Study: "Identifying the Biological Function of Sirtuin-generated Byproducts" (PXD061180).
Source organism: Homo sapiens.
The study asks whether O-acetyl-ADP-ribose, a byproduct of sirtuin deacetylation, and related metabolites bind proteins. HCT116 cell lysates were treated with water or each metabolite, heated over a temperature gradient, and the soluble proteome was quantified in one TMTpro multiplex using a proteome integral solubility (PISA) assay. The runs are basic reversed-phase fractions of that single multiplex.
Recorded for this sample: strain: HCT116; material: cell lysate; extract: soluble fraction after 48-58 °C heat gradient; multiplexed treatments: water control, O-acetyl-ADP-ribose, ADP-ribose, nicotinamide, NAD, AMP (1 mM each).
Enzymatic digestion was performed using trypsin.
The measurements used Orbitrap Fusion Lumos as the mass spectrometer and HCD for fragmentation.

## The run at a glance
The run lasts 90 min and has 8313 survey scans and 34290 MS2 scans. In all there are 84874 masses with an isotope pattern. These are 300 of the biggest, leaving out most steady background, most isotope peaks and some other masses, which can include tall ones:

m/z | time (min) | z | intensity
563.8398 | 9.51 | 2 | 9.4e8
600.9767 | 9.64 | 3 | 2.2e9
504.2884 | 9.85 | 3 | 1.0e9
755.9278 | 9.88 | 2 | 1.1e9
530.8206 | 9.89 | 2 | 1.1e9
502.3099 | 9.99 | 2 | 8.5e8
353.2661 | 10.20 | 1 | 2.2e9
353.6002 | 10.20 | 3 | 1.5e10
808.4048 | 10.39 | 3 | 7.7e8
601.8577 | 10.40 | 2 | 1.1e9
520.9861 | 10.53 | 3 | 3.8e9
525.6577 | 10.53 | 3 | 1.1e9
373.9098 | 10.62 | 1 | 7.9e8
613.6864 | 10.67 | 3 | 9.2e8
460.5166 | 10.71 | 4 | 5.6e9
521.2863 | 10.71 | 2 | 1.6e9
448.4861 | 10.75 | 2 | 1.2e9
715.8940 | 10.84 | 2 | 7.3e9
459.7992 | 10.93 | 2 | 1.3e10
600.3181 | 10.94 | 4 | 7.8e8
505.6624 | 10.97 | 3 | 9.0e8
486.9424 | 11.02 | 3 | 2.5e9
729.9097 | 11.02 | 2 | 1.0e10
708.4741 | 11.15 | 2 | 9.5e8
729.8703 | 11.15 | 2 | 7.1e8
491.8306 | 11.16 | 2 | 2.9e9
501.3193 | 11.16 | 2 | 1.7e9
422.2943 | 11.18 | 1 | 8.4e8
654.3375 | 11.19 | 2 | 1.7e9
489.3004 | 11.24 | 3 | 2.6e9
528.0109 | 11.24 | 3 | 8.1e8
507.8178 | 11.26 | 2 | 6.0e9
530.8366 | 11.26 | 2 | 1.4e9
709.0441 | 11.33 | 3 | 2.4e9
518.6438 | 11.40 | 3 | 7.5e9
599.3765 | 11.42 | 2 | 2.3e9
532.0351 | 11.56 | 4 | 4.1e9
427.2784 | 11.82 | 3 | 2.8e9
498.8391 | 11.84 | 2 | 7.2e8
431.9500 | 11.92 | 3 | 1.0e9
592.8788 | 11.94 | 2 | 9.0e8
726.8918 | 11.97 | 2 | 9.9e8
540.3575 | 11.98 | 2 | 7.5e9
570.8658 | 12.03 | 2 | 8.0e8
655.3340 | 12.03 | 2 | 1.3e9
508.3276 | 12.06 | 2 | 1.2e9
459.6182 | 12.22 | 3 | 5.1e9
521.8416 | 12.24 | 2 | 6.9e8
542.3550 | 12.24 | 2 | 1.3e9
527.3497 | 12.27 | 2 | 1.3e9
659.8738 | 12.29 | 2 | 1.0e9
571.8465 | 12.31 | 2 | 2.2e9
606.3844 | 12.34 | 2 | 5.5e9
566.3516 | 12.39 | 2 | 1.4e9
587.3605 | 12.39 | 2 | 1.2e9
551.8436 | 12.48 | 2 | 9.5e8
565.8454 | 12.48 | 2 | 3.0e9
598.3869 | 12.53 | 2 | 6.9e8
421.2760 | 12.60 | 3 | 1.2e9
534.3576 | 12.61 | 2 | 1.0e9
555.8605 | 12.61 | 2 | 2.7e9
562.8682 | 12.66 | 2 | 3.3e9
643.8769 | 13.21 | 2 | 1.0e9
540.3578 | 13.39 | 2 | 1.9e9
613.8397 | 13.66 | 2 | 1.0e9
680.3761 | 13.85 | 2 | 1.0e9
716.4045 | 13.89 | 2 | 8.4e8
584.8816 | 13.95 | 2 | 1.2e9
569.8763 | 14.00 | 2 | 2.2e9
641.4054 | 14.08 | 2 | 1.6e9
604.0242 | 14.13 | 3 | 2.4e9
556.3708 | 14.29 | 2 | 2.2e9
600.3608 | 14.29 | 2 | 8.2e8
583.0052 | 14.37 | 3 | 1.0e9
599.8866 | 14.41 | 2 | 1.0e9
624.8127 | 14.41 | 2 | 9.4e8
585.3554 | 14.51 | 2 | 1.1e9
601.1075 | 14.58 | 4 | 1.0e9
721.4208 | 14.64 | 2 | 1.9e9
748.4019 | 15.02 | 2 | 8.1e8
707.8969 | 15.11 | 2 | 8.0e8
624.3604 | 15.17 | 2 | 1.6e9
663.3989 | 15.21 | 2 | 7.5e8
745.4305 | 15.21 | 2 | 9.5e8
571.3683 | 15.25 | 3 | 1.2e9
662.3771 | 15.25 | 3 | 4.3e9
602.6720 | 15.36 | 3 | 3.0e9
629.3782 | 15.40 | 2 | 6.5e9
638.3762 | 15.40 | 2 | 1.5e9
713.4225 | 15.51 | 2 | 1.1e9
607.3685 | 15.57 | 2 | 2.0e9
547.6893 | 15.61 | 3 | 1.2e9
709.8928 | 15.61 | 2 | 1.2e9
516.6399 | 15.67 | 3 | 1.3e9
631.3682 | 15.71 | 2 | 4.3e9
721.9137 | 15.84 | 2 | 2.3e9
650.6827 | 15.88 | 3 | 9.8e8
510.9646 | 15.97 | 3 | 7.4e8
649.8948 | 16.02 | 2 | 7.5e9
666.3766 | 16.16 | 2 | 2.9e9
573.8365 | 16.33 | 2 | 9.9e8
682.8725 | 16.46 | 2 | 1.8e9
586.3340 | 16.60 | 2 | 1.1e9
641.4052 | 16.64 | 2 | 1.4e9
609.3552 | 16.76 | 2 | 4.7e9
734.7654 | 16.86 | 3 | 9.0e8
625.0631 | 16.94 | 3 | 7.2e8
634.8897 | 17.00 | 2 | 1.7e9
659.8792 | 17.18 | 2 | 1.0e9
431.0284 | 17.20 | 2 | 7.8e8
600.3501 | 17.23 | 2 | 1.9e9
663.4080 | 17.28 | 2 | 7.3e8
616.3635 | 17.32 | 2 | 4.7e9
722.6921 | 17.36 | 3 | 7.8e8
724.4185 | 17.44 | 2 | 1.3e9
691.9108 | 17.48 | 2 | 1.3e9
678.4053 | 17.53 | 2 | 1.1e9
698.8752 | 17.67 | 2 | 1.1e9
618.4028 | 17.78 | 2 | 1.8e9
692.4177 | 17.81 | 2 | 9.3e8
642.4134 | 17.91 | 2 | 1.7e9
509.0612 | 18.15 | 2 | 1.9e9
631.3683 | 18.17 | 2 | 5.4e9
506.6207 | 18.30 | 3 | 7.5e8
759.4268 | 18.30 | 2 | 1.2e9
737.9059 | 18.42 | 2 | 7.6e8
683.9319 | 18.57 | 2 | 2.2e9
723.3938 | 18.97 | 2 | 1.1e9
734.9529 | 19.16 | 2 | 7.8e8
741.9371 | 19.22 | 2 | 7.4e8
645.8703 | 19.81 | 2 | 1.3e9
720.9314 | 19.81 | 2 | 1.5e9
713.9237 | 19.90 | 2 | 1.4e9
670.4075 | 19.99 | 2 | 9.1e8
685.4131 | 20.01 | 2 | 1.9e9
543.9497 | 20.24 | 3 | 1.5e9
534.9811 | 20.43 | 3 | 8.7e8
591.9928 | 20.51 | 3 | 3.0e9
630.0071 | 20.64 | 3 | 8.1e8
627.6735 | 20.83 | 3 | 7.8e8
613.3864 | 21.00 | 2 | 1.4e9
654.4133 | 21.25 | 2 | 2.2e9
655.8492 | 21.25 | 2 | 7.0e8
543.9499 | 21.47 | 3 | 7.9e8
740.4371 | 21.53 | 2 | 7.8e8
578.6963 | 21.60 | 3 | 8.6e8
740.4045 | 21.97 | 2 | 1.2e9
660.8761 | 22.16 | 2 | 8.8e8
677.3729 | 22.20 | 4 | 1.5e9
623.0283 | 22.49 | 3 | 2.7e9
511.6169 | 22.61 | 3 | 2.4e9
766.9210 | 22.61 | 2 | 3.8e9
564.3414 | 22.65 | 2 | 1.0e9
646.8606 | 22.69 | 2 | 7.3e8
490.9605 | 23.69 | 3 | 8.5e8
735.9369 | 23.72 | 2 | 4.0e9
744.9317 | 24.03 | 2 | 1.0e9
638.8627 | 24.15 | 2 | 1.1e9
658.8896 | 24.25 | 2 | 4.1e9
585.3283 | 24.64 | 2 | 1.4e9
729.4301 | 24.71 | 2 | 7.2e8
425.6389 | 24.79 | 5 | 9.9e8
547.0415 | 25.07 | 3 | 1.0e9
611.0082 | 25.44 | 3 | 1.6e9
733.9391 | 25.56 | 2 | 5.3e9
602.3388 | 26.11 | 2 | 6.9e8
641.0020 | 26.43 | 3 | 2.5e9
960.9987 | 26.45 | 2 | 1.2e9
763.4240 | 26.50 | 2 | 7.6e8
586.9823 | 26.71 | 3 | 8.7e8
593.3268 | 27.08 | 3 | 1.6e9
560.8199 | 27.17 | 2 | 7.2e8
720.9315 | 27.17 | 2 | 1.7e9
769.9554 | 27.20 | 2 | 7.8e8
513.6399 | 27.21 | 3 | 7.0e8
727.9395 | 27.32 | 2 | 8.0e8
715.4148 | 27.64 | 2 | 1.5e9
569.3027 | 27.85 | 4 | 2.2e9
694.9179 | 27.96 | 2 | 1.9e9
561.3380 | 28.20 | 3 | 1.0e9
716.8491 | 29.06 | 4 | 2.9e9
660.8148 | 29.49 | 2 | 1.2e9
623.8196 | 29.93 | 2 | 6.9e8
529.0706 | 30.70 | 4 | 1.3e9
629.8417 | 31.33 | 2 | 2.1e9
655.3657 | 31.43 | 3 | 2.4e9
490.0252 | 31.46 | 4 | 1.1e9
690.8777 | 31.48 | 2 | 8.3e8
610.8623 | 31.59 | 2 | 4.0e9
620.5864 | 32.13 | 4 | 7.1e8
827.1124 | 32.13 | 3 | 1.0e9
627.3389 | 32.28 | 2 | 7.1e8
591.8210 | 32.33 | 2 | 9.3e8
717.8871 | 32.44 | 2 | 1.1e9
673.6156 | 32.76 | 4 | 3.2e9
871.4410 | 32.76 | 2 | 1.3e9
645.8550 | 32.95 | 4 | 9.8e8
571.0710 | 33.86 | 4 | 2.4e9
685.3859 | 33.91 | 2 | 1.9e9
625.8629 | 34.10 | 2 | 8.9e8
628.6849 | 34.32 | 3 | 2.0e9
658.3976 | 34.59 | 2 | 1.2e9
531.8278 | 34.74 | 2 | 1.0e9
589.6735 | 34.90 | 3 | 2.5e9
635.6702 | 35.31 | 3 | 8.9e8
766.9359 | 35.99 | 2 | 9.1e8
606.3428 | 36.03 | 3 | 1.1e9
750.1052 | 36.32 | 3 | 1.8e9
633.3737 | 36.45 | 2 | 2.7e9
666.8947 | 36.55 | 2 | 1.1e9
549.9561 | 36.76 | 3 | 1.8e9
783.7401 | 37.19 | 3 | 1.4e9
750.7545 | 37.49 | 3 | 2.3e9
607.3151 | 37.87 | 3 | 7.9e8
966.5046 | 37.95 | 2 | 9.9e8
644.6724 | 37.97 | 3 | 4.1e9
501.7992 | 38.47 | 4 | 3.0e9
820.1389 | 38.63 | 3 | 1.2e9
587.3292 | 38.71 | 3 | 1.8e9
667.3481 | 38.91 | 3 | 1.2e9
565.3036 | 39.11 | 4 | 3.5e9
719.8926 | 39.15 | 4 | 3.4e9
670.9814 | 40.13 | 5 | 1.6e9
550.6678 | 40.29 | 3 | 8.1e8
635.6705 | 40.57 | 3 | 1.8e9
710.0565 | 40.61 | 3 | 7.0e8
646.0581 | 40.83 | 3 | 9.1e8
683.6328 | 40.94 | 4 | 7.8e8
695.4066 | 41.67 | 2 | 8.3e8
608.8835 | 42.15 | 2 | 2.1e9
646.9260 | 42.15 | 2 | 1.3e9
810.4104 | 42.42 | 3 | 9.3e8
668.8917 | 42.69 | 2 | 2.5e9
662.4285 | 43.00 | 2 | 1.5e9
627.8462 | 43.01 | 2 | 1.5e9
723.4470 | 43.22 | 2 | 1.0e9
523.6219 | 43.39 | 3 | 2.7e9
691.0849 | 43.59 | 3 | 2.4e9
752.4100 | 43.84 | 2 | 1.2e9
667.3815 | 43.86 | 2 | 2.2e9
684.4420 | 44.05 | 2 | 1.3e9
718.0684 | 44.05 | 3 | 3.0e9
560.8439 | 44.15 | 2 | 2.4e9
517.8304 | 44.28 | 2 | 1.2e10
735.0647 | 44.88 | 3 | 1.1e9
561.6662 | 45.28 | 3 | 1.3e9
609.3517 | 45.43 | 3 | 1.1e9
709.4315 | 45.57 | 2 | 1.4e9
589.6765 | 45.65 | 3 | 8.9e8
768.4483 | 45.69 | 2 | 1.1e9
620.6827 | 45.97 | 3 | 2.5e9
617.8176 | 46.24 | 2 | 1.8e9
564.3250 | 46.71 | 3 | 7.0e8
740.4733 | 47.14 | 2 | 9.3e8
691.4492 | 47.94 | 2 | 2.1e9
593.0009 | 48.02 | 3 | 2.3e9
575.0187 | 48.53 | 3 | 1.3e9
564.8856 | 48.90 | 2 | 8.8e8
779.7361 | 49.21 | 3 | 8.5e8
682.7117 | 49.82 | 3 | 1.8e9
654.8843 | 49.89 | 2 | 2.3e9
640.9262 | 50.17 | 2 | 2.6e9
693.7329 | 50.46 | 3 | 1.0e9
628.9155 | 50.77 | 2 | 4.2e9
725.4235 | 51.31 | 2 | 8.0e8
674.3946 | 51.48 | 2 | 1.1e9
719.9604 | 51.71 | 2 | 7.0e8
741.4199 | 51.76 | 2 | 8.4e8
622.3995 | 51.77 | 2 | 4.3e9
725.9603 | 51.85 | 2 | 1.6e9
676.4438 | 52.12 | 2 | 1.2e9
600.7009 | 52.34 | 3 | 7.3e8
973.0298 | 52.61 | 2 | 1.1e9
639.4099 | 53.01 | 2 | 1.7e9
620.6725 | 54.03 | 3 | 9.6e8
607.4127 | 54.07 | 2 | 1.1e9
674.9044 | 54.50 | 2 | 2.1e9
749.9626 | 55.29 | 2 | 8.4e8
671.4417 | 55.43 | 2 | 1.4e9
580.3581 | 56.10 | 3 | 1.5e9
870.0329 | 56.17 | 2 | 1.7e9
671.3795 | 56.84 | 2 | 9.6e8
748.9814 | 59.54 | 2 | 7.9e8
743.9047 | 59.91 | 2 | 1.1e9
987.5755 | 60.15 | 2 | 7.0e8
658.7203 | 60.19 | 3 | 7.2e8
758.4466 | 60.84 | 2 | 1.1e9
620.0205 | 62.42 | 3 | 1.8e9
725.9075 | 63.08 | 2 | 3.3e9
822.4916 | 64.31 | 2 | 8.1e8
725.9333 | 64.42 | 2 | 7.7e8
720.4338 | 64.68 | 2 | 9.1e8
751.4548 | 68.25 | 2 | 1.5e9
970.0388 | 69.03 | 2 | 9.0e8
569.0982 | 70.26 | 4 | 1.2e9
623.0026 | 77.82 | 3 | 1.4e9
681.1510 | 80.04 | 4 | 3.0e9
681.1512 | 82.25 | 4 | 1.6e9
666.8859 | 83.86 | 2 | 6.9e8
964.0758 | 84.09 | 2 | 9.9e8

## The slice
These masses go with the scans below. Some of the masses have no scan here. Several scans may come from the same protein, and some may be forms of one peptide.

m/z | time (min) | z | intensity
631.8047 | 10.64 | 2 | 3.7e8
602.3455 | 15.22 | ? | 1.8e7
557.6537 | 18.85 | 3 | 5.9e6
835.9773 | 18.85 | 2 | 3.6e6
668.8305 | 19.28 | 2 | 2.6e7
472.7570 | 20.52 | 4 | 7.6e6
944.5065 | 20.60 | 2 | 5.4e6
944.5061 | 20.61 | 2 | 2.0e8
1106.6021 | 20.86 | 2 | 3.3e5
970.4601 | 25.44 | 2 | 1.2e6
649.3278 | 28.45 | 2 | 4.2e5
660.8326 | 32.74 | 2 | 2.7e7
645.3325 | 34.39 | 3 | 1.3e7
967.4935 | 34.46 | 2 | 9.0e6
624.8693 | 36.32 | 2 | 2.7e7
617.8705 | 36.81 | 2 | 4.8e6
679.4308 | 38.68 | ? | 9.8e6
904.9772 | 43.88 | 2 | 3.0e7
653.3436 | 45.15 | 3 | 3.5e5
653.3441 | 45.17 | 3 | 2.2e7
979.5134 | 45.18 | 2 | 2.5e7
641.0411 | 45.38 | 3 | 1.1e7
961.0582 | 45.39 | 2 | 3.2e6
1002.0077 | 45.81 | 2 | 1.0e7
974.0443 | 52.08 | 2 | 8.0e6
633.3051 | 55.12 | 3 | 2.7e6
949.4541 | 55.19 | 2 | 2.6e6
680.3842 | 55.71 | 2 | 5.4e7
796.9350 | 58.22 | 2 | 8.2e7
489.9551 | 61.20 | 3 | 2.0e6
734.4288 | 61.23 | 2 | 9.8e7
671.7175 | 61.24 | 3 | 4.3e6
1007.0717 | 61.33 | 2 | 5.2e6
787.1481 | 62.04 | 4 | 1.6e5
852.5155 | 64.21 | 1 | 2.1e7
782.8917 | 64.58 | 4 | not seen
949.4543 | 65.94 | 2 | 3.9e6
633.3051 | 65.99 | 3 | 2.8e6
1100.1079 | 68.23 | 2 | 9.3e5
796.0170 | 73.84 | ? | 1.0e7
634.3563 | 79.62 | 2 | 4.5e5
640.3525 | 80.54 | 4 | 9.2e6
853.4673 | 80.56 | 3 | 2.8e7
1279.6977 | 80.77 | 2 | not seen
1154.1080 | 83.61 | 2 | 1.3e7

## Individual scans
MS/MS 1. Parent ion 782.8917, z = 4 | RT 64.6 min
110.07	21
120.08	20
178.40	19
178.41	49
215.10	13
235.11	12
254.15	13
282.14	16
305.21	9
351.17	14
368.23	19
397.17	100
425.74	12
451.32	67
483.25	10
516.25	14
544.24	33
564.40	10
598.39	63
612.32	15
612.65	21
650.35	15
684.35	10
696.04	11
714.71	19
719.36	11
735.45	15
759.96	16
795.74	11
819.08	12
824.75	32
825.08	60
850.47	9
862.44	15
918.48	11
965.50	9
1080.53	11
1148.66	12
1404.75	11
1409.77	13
Match: (+304.21)-QAVDFLSN(-17.03)EGHIYSTVDDDHFK(+304.21) [very low] or (+304.21)-Q(-17.03)AVDFLSNEGHIYSTVDDDHFK(+304.21) [very low]
Same sequence; the site is what is uncertain.
Matched peaks (first sequence): imm. H at 110.07, imm. F at 120.08, intact tag at 305.21, y3 2+ at 368.23, y4 2+ at 425.74, y1 at 451.32, y5 2+ at 483.25, y2 at 598.39, y9 2+ at 684.35, y3 at 735.45, y4 at 850.47, y5 at 965.50, y6 at 1080.53

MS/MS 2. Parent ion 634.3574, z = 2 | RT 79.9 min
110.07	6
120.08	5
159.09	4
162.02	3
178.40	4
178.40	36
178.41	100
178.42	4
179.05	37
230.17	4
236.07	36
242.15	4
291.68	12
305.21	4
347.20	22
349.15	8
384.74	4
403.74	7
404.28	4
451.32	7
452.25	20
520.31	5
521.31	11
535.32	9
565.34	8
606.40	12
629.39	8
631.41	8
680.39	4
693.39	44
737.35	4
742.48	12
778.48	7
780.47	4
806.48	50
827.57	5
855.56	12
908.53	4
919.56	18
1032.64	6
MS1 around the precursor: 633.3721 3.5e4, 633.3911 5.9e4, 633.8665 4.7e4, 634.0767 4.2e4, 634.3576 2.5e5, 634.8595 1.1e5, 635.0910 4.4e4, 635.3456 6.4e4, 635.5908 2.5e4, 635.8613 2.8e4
Match: (+304.21)-M(+15.99)LQLILGC(+57.02) [very high]
Matched peaks: y1 at 179.05, y2 at 236.07, int. LQ at 242.15, intact tag at 305.21, y3 at 349.15, b1 at 452.25, b2 at 565.34, b3-CH4SO at 629.39, b3 at 693.39, b4-CH4SO at 742.48, a4 at 778.48, b4 at 806.48, b5-CH4SO at 855.56, b5 at 919.56, b6 at 1032.64

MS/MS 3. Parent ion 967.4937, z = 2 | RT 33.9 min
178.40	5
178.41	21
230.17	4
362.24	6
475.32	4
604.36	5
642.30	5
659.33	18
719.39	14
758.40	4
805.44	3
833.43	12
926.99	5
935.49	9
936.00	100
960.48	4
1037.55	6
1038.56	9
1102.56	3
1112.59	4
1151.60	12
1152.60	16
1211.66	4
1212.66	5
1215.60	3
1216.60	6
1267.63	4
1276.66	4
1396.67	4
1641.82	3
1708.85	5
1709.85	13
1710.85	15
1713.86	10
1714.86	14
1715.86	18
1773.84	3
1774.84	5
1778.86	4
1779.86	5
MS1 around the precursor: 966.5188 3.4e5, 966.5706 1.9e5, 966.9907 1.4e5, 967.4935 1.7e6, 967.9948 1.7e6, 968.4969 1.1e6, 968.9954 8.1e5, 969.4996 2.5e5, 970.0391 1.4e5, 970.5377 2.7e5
Match: (+304.21)-GIEDNPM(+15.99)VVPLC(+57.02)NR [very high]
Matched peaks: b1 at 362.24, b2 at 475.32, b3 at 604.36, y5-NH3 at 642.30, y5 at 659.33, b4 at 719.39, y6 at 758.40, a5 at 805.44, b5 at 833.43, precursor-CH4SO 2+ at 935.49, y9-CH4SO at 1037.55, b8-CH4SO at 1112.59, y10-CH4SO at 1151.60, y10-CH4SO 13C at 1152.60, b9-CH4SO at 1211.66, b9-CH4SO 13C at 1212.66, y10 at 1215.60

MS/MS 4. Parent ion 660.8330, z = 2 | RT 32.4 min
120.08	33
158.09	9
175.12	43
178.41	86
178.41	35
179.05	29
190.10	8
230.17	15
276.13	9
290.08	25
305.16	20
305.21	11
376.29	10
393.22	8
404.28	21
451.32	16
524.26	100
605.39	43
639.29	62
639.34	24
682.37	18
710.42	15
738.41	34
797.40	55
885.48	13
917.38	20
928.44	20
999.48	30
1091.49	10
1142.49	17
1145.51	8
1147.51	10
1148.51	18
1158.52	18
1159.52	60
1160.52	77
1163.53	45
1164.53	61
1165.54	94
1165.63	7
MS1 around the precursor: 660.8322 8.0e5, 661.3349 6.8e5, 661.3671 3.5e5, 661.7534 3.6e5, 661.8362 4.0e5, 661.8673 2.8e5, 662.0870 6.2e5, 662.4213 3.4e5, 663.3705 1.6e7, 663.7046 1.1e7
Match: (+304.21)-VYDDMAFR [very high]
Matched peaks: imm. F at 120.08, y1-NH3 at 158.09, y1 at 175.12, y2-NH3 at 305.16, intact tag at 305.21, a1 at 376.29, y3 at 393.22, b1 at 404.28, y4 at 524.26, y5 at 639.29, b3 at 682.37, b4 at 797.40, y7 at 917.38, b5 at 928.44, b6 at 999.48

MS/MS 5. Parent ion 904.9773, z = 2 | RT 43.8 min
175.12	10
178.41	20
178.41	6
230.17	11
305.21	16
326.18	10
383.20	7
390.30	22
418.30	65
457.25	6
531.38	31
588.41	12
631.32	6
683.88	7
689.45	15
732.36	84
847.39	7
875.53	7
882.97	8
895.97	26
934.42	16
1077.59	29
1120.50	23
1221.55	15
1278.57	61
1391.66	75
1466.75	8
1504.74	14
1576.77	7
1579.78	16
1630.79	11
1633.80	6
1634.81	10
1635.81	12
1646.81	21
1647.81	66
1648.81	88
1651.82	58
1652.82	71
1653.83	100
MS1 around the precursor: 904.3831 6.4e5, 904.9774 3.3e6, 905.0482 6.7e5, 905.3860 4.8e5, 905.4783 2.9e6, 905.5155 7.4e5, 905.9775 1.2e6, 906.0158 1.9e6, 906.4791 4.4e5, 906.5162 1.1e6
Match: (+304.21)-LLGTWSDTSSGGPAR [very high]
Matched peaks: y1 at 175.12, intact tag at 305.21, y3-NH3 at 326.18, y4-NH3 at 383.20, a1 at 390.30, b1 at 418.30, y5 at 457.25, b2 at 531.38, b3 at 588.41, y7 at 631.32, b4 at 689.45, y8 at 732.36, y9 at 847.39, b5 at 875.53, precursor-H2O 2+ at 895.97, y10 at 934.42, b7 at 1077.59, y11 at 1120.50, y12 at 1221.55, y13 at 1278.57, y14 at 1391.66, b12 at 1466.75

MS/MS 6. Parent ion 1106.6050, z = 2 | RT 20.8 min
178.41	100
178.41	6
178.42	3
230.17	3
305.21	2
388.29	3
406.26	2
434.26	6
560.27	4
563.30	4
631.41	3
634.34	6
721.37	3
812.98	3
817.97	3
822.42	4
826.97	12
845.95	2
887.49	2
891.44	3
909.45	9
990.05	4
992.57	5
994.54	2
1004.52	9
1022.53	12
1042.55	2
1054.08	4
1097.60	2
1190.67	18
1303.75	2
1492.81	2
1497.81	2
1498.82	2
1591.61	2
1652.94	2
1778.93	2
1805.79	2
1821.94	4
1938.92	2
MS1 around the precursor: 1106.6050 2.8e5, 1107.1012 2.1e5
Match: (+304.21)-EEASTSLPTK(+304.21)PTQGAS [very high]
Matched peaks: intact tag at 305.21, a1 at 406.26, b1 at 434.26, y6 at 560.27, b2 at 563.30, int. PTK(+304.21) at 631.41, b3 at 634.34, b4 at 721.37, b10-H2O 2+ at 817.97, b5 at 822.42, b10 2+ at 826.97, b6-H2O at 891.44, b6 at 909.45, b13 2+ at 990.05, y7 at 992.57, a7 at 994.54, b7-H2O at 1004.52, b7 at 1022.53, b15 2+ at 1054.08, precursor-H2O 2+ at 1097.60, y9 at 1190.67, y10 at 1303.75, b10 at 1652.94, y15 at 1778.93

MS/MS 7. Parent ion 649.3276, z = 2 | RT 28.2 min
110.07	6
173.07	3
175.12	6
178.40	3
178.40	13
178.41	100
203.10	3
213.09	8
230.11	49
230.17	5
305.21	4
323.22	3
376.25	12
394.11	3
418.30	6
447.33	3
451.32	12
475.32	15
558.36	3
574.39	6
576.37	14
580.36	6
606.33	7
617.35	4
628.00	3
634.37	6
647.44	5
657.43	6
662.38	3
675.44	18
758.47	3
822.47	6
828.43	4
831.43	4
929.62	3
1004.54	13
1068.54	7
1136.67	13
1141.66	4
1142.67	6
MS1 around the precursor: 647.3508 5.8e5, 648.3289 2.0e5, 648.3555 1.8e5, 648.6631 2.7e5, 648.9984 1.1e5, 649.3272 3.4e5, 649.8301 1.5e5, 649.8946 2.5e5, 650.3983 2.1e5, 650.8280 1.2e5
Match: (+304.21)-AVTVM(+15.99)MDPN [high]
Matched peaks: y2-NH3 at 213.09, y2 at 230.11, intact tag at 305.21, b1 at 376.25, int. M(+15.99)MD at 394.11, a2 at 447.33, b2 at 475.32, b3-H2O at 558.36, b3 at 576.37, a4 at 647.44, b4-H2O at 657.43, b4 at 675.44, b5-CH4SO at 758.47, b5 at 822.47, b7-CH4SO at 1004.54, b7 at 1068.54

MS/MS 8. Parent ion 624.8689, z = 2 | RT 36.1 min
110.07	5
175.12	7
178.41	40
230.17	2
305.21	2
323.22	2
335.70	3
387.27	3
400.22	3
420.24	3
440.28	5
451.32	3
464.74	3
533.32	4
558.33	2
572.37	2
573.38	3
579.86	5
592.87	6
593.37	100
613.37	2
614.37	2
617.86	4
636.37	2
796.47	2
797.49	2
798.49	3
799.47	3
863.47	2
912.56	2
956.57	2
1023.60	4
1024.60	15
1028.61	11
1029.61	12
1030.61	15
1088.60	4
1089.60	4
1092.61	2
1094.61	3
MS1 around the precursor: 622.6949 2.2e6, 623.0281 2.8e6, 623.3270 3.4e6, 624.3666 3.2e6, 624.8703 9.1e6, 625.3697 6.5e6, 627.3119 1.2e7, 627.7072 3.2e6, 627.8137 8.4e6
Match: (+304.21)-M(+15.99)ALPELVR [high]
Matched peaks: y1 at 175.12, intact tag at 305.21, y3 at 387.27, b3-CH4SO at 572.37, precursor-CH4SO 2+ at 592.87, y5 at 613.37, b3 at 636.37, y7 at 797.49

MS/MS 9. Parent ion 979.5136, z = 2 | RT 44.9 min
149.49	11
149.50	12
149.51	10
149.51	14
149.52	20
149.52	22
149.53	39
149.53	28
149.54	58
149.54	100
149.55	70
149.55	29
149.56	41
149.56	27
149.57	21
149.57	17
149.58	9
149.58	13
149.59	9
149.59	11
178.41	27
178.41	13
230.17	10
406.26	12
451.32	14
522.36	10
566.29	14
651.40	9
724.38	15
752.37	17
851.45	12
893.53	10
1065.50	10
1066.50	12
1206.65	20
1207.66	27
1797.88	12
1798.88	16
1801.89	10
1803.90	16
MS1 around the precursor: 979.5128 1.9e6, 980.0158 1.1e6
Match: (+304.21)-TC(+57.02)WPTDLEEAK(+304.21) [very high]
Matched peaks: b1 at 406.26, y1 at 451.32, y2 at 522.36, b2 at 566.29, y3 at 651.40, a3 at 724.38, b3 at 752.37, y5 at 893.53, b6 at 1065.50, b6 13C at 1066.50, y8 at 1206.65, y8 13C at 1207.66

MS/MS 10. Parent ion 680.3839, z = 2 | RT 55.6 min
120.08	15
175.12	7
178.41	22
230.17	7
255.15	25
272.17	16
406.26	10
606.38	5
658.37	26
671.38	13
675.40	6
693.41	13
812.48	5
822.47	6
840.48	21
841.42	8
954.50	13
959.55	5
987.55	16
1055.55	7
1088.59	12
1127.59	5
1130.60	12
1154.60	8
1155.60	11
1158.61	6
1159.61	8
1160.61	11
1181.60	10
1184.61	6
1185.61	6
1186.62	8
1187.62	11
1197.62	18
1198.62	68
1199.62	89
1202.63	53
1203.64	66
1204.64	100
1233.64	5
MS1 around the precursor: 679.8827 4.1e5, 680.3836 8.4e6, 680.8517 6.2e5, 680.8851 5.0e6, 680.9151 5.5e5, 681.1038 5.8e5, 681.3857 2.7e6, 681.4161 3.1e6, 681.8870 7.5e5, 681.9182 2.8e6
Match: (+304.21)-TLSSFFTPR [very high]
Matched peaks: imm. F at 120.08, y1 at 175.12, y2-NH3 at 255.15, y2 at 272.17, b1 at 406.26, b3 at 606.38, precursor-H2O 2+ at 671.38, b4-H2O at 675.40, b4 at 693.41, a5 at 812.48, b5-H2O at 822.47, b5 at 840.48, y7 at 841.42, y8 at 954.50, a6 at 959.55, b6 at 987.55, b7 at 1088.59

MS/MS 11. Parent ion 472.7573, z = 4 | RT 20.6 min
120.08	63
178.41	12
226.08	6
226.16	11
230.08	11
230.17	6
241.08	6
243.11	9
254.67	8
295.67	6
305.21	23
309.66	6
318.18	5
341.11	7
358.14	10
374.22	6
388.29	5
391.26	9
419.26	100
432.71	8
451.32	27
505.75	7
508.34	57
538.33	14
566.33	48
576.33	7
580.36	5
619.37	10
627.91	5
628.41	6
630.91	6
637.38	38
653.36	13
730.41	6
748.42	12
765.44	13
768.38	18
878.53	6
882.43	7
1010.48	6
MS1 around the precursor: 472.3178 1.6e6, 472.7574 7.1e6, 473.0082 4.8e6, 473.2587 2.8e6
Match: (+304.21)-NFSDNQLQEGK(+304.21) [very high]
Matched peaks: imm. F at 120.08, y1 2+ at 226.16, int. DN at 230.08, int. NQ at 243.11, y2 2+ at 254.67, intact tag at 305.21, int. DNQ at 358.14, y4-H2O 2+ at 374.22, a1 at 391.26, b1 at 419.26, y1 at 451.32, y2 at 508.34, a2 at 538.33, b2 at 566.33, y3-H2O at 619.37, y3 at 637.38, b3 at 653.36, y4-NH3 at 748.42, y4 at 765.44, b4 at 768.38, y5 at 878.53, b5 at 882.43, b6 at 1010.48

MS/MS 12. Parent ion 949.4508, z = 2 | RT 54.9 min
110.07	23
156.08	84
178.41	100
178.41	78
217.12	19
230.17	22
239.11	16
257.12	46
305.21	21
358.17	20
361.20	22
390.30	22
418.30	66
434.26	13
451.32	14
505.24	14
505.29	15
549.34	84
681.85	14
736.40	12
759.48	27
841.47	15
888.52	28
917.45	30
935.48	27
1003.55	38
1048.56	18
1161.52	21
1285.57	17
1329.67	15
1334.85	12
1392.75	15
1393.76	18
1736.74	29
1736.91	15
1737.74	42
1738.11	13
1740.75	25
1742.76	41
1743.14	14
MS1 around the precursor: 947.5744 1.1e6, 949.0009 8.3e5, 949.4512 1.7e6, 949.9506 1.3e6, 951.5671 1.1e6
Match: (+304.21)-IMPLEDM(+15.99)NEFTTH [very high]
Matched peaks: imm. H at 110.07, y1 at 156.08, y2-H2O at 239.11, y2 at 257.12, intact tag at 305.21, y3 at 358.17, a1 at 390.30, b1 at 418.30, y4 at 505.24, b2 at 549.34, b4 at 759.48, b5 at 888.52, precursor-CH4SO 2+ at 917.45, b6 at 1003.55, y11-CH4SO at 1285.57, b9-CH4SO at 1329.67

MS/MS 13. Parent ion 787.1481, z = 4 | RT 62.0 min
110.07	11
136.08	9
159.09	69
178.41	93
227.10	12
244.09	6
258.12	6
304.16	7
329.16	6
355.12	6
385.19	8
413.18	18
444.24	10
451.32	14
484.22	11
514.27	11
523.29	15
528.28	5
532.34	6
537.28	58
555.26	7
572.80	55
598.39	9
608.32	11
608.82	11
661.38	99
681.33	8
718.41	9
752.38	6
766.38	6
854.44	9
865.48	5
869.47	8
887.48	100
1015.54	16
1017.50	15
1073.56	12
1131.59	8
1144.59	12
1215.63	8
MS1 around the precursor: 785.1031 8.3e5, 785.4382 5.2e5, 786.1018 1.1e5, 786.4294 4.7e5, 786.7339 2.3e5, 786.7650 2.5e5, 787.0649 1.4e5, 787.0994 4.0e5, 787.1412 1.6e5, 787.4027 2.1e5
Match: (+304.21)-QAVDFLSNEGHIYSTVDDDHFK(+304.21) [low]
Matched peaks: imm. H at 110.07, imm. Y at 136.08, y1 at 451.32, y2 at 598.39, b4 at 718.41, b5 at 865.48

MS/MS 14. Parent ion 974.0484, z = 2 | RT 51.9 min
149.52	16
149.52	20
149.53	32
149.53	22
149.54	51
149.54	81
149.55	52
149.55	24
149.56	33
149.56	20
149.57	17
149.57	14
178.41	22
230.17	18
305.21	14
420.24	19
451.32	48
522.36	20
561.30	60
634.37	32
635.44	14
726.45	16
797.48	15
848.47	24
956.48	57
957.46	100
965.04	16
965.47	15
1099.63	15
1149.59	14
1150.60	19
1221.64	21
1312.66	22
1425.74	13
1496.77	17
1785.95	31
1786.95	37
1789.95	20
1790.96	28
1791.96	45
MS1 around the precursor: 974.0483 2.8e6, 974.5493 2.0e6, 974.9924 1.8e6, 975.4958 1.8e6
Match: (+304.21)-TLDVDATYEIAK(+304.21) [high]
Matched peaks: intact tag at 305.21, y1 at 451.32, y2 at 522.36, b3 at 634.37, y3 at 635.44, b5 at 848.47, precursor-H2O 2+ at 965.04, y7 at 1099.63, b9 at 1312.66, b10 at 1425.74, b11 at 1496.77

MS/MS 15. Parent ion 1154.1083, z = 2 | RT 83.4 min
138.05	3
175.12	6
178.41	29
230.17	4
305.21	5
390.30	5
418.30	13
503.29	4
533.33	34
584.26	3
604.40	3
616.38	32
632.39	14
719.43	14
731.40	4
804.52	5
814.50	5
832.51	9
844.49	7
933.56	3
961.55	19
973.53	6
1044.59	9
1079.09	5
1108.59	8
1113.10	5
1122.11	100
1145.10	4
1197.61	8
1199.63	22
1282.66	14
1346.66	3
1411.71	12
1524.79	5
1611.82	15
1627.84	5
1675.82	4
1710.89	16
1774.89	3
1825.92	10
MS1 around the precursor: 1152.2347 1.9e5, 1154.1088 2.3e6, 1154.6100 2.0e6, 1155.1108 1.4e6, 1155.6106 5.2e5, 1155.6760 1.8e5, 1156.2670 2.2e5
Match: (+304.21)-LDVSIEM(+15.99)PEELDISQLR [very high]
Matched peaks: y1 at 175.12, intact tag at 305.21, a1 at 390.30, b1 at 418.30, y4 at 503.29, b2 at 533.33, int. PEELD at 584.26, a3 at 604.40, y5 at 616.38, b3 at 632.39, b4 at 719.43, y6 at 731.40, a5 at 804.52, b5-H2O at 814.50, b5 at 832.51, y7 at 844.49, a6 at 933.56, b6 at 961.55, y8 at 973.53, b7-CH4SO at 1044.59, b7 at 1108.59, precursor-CH4SO 2+ at 1122.11, precursor-H2O 2+ at 1145.10, y10 at 1199.63, y11-CH4SO at 1282.66, y11 at 1346.66, y12-CH4SO at 1411.71, y13-CH4SO at 1524.79, y14-CH4SO at 1611.82, b12-CH4SO at 1627.84, y14 at 1675.82, y15-CH4SO at 1710.89, y15 at 1774.89, y16-CH4SO at 1825.92

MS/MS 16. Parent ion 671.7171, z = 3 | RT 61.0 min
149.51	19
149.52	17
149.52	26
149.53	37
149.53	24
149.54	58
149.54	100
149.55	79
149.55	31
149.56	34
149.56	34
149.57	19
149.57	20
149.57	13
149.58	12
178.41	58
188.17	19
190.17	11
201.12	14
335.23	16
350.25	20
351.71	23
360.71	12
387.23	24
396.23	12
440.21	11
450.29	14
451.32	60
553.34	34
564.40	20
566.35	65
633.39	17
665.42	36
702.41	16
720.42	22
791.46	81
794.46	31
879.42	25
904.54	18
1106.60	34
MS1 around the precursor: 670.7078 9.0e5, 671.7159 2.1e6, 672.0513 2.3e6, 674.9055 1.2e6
Match: (+304.21)-TLNSAISDIEVDK(+304.21) [very high]
Matched peaks: y1 at 451.32, y2 at 566.35, b3 at 633.39, y3 at 665.42, b4-H2O at 702.41, b4 at 720.42, b5 at 791.46, y4 at 794.46, b6 at 904.54, b8 at 1106.60

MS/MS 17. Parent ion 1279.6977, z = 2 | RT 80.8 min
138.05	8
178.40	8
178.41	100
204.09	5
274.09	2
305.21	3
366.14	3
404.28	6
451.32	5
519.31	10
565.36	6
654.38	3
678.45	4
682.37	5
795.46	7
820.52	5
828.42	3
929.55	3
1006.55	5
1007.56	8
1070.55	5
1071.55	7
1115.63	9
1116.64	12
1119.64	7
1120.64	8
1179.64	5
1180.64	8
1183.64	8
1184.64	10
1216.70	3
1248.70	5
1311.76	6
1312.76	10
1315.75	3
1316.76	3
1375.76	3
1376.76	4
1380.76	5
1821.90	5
Match: (+304.21)-VDYIM(+15.99)QLPVPM(+15.99)DAALNK(+304.21) [very high]
Matched peaks: intact tag at 305.21, b1 at 404.28, y1 at 451.32, b2 at 519.31, y2 at 565.36, a3 at 654.38, y3 at 678.45, b3 at 682.37, b4 at 795.46, y5 at 820.52, b6-CH4SO at 1006.55, b6 at 1070.55, y8-CH4SO at 1115.63, b7-CH4SO at 1119.64, b7-CH4SO 13C at 1120.64, y8 at 1179.64, b7 at 1183.64, b7 13C at 1184.64, y10-CH4SO at 1311.76, b9-CH4SO at 1315.75, b9-CH4SO 13C at 1316.76, y10 at 1375.76, y10 13C at 1376.76

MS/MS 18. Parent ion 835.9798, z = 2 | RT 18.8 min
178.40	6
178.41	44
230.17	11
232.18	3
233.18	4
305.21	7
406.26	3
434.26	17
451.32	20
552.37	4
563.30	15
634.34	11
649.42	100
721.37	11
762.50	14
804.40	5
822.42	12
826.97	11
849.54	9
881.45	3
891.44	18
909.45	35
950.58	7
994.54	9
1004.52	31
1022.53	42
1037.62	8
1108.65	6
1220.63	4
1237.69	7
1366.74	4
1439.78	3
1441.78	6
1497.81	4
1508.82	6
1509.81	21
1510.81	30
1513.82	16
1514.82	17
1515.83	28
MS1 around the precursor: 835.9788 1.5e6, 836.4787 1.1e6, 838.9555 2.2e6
Compared with scan 6, this peptide measures about 541.25 Da lighter. Recurring here: that scan's b1, b2, b3, b4, b5, b6 and b7. Moved by the same mass: that scan's y7 to 451.32 (y1 here), y9 to 649.42 (y3 here), y10 to 762.50 (y4 here), y15 to 1237.69 (y9 here).
Match: (+304.21)-EEASTSLPTK(+304.21) [very high]
Matched peaks: intact tag at 305.21, a1 at 406.26, b1 at 434.26, y1 at 451.32, y2 at 552.37, b2 at 563.30, b3 at 634.34, y3 at 649.42, b4 at 721.37, y4 at 762.50, b5-H2O at 804.40, b5 at 822.42, precursor-H2O 2+ at 826.97, y5 at 849.54, a6 at 881.45, b6-H2O at 891.44, b6 at 909.45, y6 at 950.58, a7 at 994.54, b7-H2O at 1004.52, b7 at 1022.53, y7 at 1037.62, y8 at 1108.65, b9 at 1220.63, y9 at 1237.69

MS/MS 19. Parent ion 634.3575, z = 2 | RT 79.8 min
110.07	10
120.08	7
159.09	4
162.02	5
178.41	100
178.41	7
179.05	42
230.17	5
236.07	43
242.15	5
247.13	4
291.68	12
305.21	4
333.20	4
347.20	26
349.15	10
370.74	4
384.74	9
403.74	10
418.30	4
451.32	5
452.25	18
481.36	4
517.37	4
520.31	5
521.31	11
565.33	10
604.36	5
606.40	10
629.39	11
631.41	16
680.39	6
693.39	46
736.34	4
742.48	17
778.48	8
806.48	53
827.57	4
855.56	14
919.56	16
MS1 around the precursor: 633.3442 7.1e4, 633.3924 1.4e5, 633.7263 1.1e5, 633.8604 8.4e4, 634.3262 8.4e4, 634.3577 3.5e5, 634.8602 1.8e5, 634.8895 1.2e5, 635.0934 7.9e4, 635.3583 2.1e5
Same precursor as scan 2 and at about the same time. Recurring here: that scan's b1, b2, b3, b4, b5, y1, y2 and y3.
Match: (+304.21)-M(+15.99)LQLILGC(+57.02) [very high]
Matched peaks: y1 at 179.05, y2 at 236.07, int. LQ at 242.15, intact tag at 305.21, y3 at 349.15, b1 at 452.25, b2 at 565.33, b3-CH4SO at 629.39, b3 at 693.39, b4-CH4SO at 742.48, a4 at 778.48, b4 at 806.48, b5-CH4SO at 855.56, b5 at 919.56

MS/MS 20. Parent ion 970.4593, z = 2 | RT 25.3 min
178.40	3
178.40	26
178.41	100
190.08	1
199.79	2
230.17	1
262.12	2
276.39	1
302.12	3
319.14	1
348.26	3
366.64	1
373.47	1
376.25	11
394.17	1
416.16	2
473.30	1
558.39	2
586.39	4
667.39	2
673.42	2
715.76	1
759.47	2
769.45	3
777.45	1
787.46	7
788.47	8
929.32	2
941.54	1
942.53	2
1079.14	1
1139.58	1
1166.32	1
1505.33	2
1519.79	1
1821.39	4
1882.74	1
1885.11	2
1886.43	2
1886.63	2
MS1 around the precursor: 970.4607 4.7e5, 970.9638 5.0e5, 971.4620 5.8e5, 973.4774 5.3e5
Match: (+304.21)-APISNPGM(+15.99)SEAGNFGGN [very high]
Matched peaks: y2 at 190.08, a1 at 348.26, b1 at 376.25, y4 at 394.17, b2 at 473.30, a3 at 558.39, b3 at 586.39, b4 at 673.42, a5 at 759.47, b5-H2O at 769.45, b5 at 787.46, b7 at 941.54

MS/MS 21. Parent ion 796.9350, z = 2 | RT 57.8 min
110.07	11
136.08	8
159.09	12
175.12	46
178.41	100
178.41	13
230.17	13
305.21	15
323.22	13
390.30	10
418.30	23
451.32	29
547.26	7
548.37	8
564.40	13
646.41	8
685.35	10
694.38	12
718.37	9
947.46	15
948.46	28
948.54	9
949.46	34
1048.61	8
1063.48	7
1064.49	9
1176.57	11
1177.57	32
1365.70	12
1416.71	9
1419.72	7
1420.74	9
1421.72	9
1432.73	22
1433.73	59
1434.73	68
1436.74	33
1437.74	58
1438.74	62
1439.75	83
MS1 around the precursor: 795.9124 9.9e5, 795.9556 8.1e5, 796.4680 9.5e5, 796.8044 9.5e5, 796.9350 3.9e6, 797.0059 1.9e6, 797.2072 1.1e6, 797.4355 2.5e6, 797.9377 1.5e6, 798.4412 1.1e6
Match: (+304.21)-ILDTEAVAWDR [moderate]
Matched peaks: imm. W at 159.09, y1 at 175.12, intact tag at 305.21, a1 at 390.30, b1 at 418.30, y4 at 547.26, b3 at 646.41, y8 at 947.46

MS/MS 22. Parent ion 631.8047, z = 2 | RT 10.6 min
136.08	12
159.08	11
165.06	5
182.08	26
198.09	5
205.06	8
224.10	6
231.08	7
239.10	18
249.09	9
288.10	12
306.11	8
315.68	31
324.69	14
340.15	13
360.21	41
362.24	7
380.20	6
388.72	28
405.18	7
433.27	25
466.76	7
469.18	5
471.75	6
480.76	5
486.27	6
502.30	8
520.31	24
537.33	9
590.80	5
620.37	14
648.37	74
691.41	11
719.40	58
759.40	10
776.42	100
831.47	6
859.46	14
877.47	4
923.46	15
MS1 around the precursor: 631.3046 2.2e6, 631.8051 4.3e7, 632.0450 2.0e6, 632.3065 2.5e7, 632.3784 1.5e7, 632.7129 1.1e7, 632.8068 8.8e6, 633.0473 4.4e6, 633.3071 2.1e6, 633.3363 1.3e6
Match: (+304.21)-GASQAGM(+15.99)TGY [very high]
Matched peaks: imm. Y at 136.08, int. AS at 159.08, y1 at 182.08, int. GM(+15.99) at 205.06, int. M(+15.99)T-H2O at 231.08, y2 at 239.10, int. M(+15.99)T at 249.09, int. GM(+15.99)T-H2O at 288.10, int. GM(+15.99)T at 306.11, y3 at 340.15, b1 at 362.24, b2 at 433.27, y4-H2O at 469.18, b3-H2O at 502.30, b3 at 520.31, a4 at 620.37, b4 at 648.37, a5 at 691.41, b5 at 719.40, b6-NH3 at 759.40, b6 at 776.42, b7-CH4SO at 859.46, b7 at 923.46

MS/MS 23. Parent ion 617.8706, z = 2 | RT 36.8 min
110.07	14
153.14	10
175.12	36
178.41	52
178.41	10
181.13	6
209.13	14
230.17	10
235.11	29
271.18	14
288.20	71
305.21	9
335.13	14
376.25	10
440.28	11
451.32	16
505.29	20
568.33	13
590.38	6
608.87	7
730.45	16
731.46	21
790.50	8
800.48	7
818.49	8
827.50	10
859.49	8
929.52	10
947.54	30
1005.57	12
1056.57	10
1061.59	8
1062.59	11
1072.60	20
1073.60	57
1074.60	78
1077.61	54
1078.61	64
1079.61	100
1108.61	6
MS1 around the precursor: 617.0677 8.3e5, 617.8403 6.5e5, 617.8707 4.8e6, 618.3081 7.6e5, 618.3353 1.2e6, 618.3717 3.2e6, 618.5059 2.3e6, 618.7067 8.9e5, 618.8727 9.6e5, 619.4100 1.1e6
Match: (+304.21)-AEIISEIR [very high]
Matched peaks: y1 at 175.12, y2-NH3 at 271.18, y2 at 288.20, intact tag at 305.21, b1 at 376.25, b2 at 505.29, a3 at 590.38, precursor-H2O 2+ at 608.87, y6 at 730.45, b4 at 731.46, a5 at 790.50, b5-H2O at 800.48, b5 at 818.49, y7 at 859.49, b6-H2O at 929.52, b6 at 947.54

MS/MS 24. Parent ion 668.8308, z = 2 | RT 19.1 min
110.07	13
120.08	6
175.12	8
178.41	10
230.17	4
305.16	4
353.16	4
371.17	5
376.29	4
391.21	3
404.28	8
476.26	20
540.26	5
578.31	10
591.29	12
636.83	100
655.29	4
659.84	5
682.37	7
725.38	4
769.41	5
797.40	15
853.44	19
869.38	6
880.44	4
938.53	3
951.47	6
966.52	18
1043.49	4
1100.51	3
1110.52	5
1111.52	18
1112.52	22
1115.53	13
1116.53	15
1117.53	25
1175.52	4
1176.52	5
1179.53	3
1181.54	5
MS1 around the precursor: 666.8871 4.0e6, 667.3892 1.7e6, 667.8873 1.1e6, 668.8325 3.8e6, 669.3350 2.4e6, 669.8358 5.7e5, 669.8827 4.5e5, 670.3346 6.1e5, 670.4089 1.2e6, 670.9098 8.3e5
Compared with scan 4, the neutral mass is about 16.00 Da heavier. Recurring here: that scan's b1, b3, b4 and y1. Shifted by that mass: scan 4's y4 to 540.26, y5 to 655.29.
Match: (+304.21)-VYDDM(+15.99)AFR [high]
Matched peaks: imm. F at 120.08, y1 at 175.12, y2-NH3 at 305.16, a1 at 376.29, b1 at 404.28, y4-CH4SO at 476.26, y4 at 540.26, y5-CH4SO at 591.29, precursor-CH4SO 2+ at 636.83, y5 at 655.29, b3 at 682.37, a4 at 769.41, b4 at 797.40, y7-CH4SO at 869.38, b5-CH4SO at 880.44, b6-CH4SO at 951.47

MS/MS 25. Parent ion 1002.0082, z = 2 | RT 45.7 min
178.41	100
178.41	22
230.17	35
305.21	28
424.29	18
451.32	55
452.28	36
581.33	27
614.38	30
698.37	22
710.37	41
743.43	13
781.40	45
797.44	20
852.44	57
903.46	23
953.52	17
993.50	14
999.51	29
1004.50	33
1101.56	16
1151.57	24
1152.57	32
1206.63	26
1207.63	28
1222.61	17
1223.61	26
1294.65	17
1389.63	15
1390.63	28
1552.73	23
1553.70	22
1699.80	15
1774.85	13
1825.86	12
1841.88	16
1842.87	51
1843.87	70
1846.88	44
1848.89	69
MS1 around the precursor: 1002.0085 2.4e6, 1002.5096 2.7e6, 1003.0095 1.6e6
Match: (+304.21)-FEEAAFTC(+57.02)EYK(+304.21) [very high]
Matched peaks: intact tag at 305.21, a1 at 424.29, y1 at 451.32, b1 at 452.28, b2 at 581.33, y2 at 614.38, b3 at 710.37, y3 at 743.43, b4 at 781.40, b5 at 852.44, y4 at 903.46, b6 at 999.51, y5 at 1004.50, y6 at 1151.57, y6 13C at 1152.57, y7 at 1222.61, y7 13C at 1223.61, b9 at 1389.63

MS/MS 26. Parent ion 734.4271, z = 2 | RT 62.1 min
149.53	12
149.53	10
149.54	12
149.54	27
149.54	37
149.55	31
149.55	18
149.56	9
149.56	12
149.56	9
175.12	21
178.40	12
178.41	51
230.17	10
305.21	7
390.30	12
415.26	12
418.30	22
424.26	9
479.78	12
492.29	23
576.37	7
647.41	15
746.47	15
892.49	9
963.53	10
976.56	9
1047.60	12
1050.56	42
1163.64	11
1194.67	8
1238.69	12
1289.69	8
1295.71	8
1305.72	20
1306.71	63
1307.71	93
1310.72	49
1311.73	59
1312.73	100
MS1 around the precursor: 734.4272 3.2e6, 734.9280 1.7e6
Match: (+304.21)-LSAAVTEAFVR [very high]
Matched peaks: y1 at 175.12, intact tag at 305.21, a1 at 390.30, b1 at 418.30, y4 at 492.29, b3 at 576.37, b4 at 647.41, b5 at 746.47, y8 at 892.49, y9 at 963.53, b7 at 976.56, b8 at 1047.60, y10 at 1050.56, b9 at 1194.67

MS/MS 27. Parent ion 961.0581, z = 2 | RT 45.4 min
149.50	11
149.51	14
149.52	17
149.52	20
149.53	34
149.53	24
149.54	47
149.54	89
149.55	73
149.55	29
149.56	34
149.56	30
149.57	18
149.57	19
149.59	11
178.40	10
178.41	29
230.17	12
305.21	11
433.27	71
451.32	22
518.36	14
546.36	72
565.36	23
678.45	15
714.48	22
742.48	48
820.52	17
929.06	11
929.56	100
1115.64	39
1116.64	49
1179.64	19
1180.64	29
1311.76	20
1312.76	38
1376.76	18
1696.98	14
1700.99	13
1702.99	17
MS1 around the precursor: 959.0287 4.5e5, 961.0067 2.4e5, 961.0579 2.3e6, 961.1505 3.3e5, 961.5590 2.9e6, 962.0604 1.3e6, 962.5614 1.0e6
Relative to scan 17, the neutral mass is about 637.28 Da lighter. Recurring here: that scan's y1, y2, y3, y5 and y8. Moved by the same mass: scan 17's b6 to 433.27 (b1 here), b7 to 546.36 (b2 here).
Match: (+304.21)-QLPVPM(+15.99)DAALNK(+304.21) [very high]
Matched peaks: intact tag at 305.21, b1 at 433.27, y1 at 451.32, a2 at 518.36, b2 at 546.36, y2 at 565.36, y3 at 678.45, a4 at 714.48, b4 at 742.48, y5 at 820.52, precursor-CH4SO 2+ at 929.06, y8-CH4SO at 1115.64, y8-CH4SO 13C at 1116.64, y8 at 1179.64, y10-CH4SO at 1311.76

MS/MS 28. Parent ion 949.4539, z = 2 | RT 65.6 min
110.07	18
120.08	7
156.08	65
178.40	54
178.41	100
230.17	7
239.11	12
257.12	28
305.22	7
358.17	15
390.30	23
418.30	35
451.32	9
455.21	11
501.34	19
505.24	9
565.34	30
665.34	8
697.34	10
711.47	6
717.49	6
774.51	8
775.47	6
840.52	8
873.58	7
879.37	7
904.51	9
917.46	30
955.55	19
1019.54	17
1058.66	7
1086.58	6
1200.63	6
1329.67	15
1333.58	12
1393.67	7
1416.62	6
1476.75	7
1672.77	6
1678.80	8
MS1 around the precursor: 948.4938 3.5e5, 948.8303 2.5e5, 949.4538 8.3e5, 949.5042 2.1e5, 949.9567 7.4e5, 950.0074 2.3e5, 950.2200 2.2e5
The same precursor as scan 12, but 11 min later. A modification may sit on another residue here, which would move the fragments between the two sites. Recurring here: that scan's b1, y1, y2, y3 and y4.
Match: (+304.21)-IM(+15.99)PLEDMNEFTTH [very high]
Matched peaks: imm. H at 110.07, imm. F at 120.08, y1 at 156.08, y2-H2O at 239.11, y2 at 257.12, intact tag at 305.22, y3 at 358.17, a1 at 390.30, b1 at 418.30, int. PLED at 455.21, b2-CH4SO at 501.34, y4 at 505.24, b2 at 565.34, b4-CH4SO at 711.47, b4 at 775.47, b5-CH4SO at 840.52, y7 at 879.37, b5 at 904.51, precursor-CH4SO 2+ at 917.46, b6-CH4SO at 955.55, b6 at 1019.54, b7-CH4SO at 1086.58, b8-CH4SO at 1200.63, b9-CH4SO at 1329.67, y11 at 1333.58, b9 at 1393.67, y12-CH4SO at 1416.62, b10-CH4SO at 1476.75

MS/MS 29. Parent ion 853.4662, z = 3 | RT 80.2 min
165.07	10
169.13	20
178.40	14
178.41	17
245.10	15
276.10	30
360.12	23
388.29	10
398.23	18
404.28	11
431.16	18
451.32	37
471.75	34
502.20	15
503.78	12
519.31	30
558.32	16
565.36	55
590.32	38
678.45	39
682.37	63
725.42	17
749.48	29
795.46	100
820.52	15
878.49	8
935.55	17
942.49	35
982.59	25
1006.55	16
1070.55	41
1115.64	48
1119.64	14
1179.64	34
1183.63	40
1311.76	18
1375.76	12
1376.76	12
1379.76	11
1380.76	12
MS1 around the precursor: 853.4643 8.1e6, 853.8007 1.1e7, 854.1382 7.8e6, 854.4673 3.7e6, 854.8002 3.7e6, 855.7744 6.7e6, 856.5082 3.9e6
The same neutral mass as scan 17, at another charge. Recurring here: that scan's b6, b7, y1, y2, y3, y5, y8 and y10.
Match: (+304.21)-VDYIM(+15.99)QLPVPM(+15.99)DAALNK(+304.21) [very high]
Matched peaks: int. PM(+15.99) at 245.10, int. M(+15.99)Q at 276.10, int. PM(+15.99)D at 360.12, b1 at 404.28, int. PM(+15.99)DA at 431.16, y1 at 451.32, int. PM(+15.99)DAA at 502.20, b2 at 519.31, y8-CH4SO 2+ at 558.32, y2 at 565.36, y8 2+ at 590.32, y3 at 678.45, b3 at 682.37, y4 at 749.48, b4 at 795.46, y5 at 820.52, b5-CH4SO at 878.49, y6 at 935.55, b5 at 942.49, b6-CH4SO at 1006.55, b6 at 1070.55, y8-CH4SO at 1115.64, b7-CH4SO at 1119.64, y8 at 1179.64, b7 at 1183.63, y10-CH4SO at 1311.76, y10 at 1375.76, y10 13C at 1376.76, b9 at 1379.76, b9 13C at 1380.76

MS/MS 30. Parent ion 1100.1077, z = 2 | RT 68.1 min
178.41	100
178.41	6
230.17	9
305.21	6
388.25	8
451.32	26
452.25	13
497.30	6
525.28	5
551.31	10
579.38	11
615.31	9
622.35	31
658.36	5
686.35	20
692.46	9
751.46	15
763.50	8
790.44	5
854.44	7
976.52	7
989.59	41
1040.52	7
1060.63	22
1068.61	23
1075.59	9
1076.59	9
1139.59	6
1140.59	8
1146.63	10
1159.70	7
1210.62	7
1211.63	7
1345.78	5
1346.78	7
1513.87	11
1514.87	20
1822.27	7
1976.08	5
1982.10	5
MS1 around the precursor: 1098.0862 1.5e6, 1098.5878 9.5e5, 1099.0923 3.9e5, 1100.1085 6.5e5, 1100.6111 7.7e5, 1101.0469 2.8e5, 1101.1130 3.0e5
Match: (+304.21)-M(+15.99)YAPAWVAPEALQK(+304.21) [very high]
Matched peaks: intact tag at 305.21, y1 at 451.32, b1 at 452.25, int. PAWVA at 525.28, b2-CH4SO at 551.31, y2 at 579.38, b2 at 615.31, b3-CH4SO at 622.35, a3 at 658.36, b3 at 686.35, y3 at 692.46, y4 at 763.50, b5-CH4SO at 790.44, b5 at 854.44, b6-CH4SO at 976.52, y6 at 989.59, b6 at 1040.52, y7 at 1060.63, b7-CH4SO at 1075.59, b7-CH4SO 13C at 1076.59, b7 at 1139.59, b7 13C at 1140.59, b8-CH4SO at 1146.63, y8 at 1159.70, b8 at 1210.62, b8 13C at 1211.63, y9 at 1345.78, y9 13C at 1346.78, y11 at 1513.87, y11 13C at 1514.87

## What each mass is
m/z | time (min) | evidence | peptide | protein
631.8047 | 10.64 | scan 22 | (+304.21)-GASQAGM(+15.99)TGY | TAGLN2 (or a close relative)
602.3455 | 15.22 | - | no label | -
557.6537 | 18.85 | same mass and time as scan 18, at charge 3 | (+304.21)-EEASTSLPTK(+304.21) | CLPTM1
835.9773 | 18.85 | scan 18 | (+304.21)-EEASTSLPTK(+304.21) | CLPTM1
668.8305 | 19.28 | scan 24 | (+304.21)-VYDDM(+15.99)AFR | CLPTM1
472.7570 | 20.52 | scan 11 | (+304.21)-NFSDNQLQEGK(+304.21) | TAGLN2
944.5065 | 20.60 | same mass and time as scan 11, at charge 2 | (+304.21)-NFSDNQLQEGK(+304.21) | TAGLN2
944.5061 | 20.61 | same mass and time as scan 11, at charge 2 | (+304.21)-NFSDNQLQEGK(+304.21) | TAGLN2
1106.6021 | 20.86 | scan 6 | (+304.21)-EEASTSLPTK(+304.21)PTQGAS | CLPTM1
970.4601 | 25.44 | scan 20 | (+304.21)-APISNPGM(+15.99)SEAGNFGGN | RPA2
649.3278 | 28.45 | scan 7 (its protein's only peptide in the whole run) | (+304.21)-AVTVM(+15.99)MDPN | XPO5 (rests on one peptide)
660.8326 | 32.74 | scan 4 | (+304.21)-VYDDMAFR | CLPTM1
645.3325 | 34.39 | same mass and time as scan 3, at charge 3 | (+304.21)-GIEDNPM(+15.99)VVPLC(+57.02)NR | VARS1
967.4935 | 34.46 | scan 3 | (+304.21)-GIEDNPM(+15.99)VVPLC(+57.02)NR | VARS1
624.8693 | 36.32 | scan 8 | (+304.21)-M(+15.99)ALPELVR | USP5
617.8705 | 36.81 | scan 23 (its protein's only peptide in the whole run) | (+304.21)-AEIISEIR | OAS3 (rests on one peptide)
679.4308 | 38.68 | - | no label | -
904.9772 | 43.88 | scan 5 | (+304.21)-LLGTWSDTSSGGPAR | SEC61A1
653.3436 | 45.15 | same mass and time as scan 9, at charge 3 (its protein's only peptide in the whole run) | (+304.21)-TC(+57.02)WPTDLEEAK(+304.21) | XPO5 (rests on one peptide)
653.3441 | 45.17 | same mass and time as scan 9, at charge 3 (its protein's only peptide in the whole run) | (+304.21)-TC(+57.02)WPTDLEEAK(+304.21) | XPO5 (rests on one peptide)
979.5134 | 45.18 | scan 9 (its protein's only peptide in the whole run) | (+304.21)-TC(+57.02)WPTDLEEAK(+304.21) | XPO5 (rests on one peptide)
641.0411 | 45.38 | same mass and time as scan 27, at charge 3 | (+304.21)-QLPVPM(+15.99)DAALNK(+304.21) | USP5
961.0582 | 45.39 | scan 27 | (+304.21)-QLPVPM(+15.99)DAALNK(+304.21) | USP5
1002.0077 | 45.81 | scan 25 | (+304.21)-FEEAAFTC(+57.02)EYK(+304.21) | LIG1
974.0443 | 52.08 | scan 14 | (+304.21)-TLDVDATYEIAK(+304.21) | LIG1
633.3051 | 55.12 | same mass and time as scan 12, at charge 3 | (+304.21)-IMPLEDM(+15.99)NEFTTH | RPA2
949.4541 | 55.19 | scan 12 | (+304.21)-IMPLEDM(+15.99)NEFTTH | RPA2
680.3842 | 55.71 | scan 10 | (+304.21)-TLSSFFTPR | LIG1
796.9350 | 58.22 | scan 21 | (+304.21)-ILDTEAVAWDR (uncertain) | LIG1, if the peptide is right
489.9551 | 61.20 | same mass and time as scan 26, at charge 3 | (+304.21)-LSAAVTEAFVR | VARS1
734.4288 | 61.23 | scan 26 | (+304.21)-LSAAVTEAFVR | VARS1
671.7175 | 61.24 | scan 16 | (+304.21)-TLNSAISDIEVDK(+304.21) | VARS1
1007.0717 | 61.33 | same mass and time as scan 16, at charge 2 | (+304.21)-TLNSAISDIEVDK(+304.21) | VARS1
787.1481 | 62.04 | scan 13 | (+304.21)-QAVDFLSNEGHIYSTVDDDHFK(+304.21) (uncertain) | RPA2, if the peptide is right
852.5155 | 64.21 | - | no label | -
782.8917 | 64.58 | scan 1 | (+304.21)-QAVDFLSN(-17.03)EGHIYSTVDDDHFK(+304.21) (only a guess) | RPA2, if the peptide is right
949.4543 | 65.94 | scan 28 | (+304.21)-IM(+15.99)PLEDMNEFTTH | RPA2
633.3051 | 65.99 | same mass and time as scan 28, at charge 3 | (+304.21)-IM(+15.99)PLEDMNEFTTH | RPA2
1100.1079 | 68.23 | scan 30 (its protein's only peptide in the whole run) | (+304.21)-M(+15.99)YAPAWVAPEALQK(+304.21) | ILK (rests on one peptide)
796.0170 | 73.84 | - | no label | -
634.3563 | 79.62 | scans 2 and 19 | (+304.21)-M(+15.99)LQLILGC(+57.02) | HOOK3
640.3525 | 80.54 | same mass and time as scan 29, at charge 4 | (+304.21)-VDYIM(+15.99)QLPVPM(+15.99)DAALNK(+304.21) | USP5
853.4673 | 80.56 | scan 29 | (+304.21)-VDYIM(+15.99)QLPVPM(+15.99)DAALNK(+304.21) | USP5
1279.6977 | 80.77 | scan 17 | (+304.21)-VDYIM(+15.99)QLPVPM(+15.99)DAALNK(+304.21) | USP5
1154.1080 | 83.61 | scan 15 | (+304.21)-LDVSIEM(+15.99)PEELDISQLR | USP5

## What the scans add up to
- Scans 3, 16 and 26: 3 peptides of Valine--tRNA ligase (VARS1, P26640). These scans cover residues 451-461, 480-492 and 652-665 of its 1264 residues.
- Scans 4, 6, 18 and 24: 3 peptides of Putative lipid scramblase CLPTM1 (CLPTM1, O96005). These scans cover residues 470-477 and 635-650 of its 669 residues.
- Scans 7 and 9: 2 peptides of Exportin-5 (XPO5, Q9HAV4). These scans cover residues 16-24 and 735-745 of its 1204 residues.
- Scans 8, 15, 17, 27 and 29: 4 peptides of Ubiquitin carboxyl-terminal hydrolase 5 (USP5, P45974). These scans cover residues 483-499, 517-524 and 587-603 of its 858 residues.
- Scans 10, 14 and 25: 3 peptides of DNA ligase 1 (LIG1, P18858). These scans cover residues 227-235, 558-568 and 726-737 of its 919 residues. Scan 21 may belong here too.
- Scans 11 and 22: 2 peptides of Transgelin-2 (TAGLN2, P37802). These scans cover residues 161-171 and 183-192 of its 199 residues. 1 of the peptides could also come from a close relative.
- Scans 12, 20 and 28: 2 peptides of Replication protein A 32 kDa subunit (RPA2, P15927). These scans cover residues 146-158 and 181-197 of its 270 residues. Scans 1 and 13 may belong here too.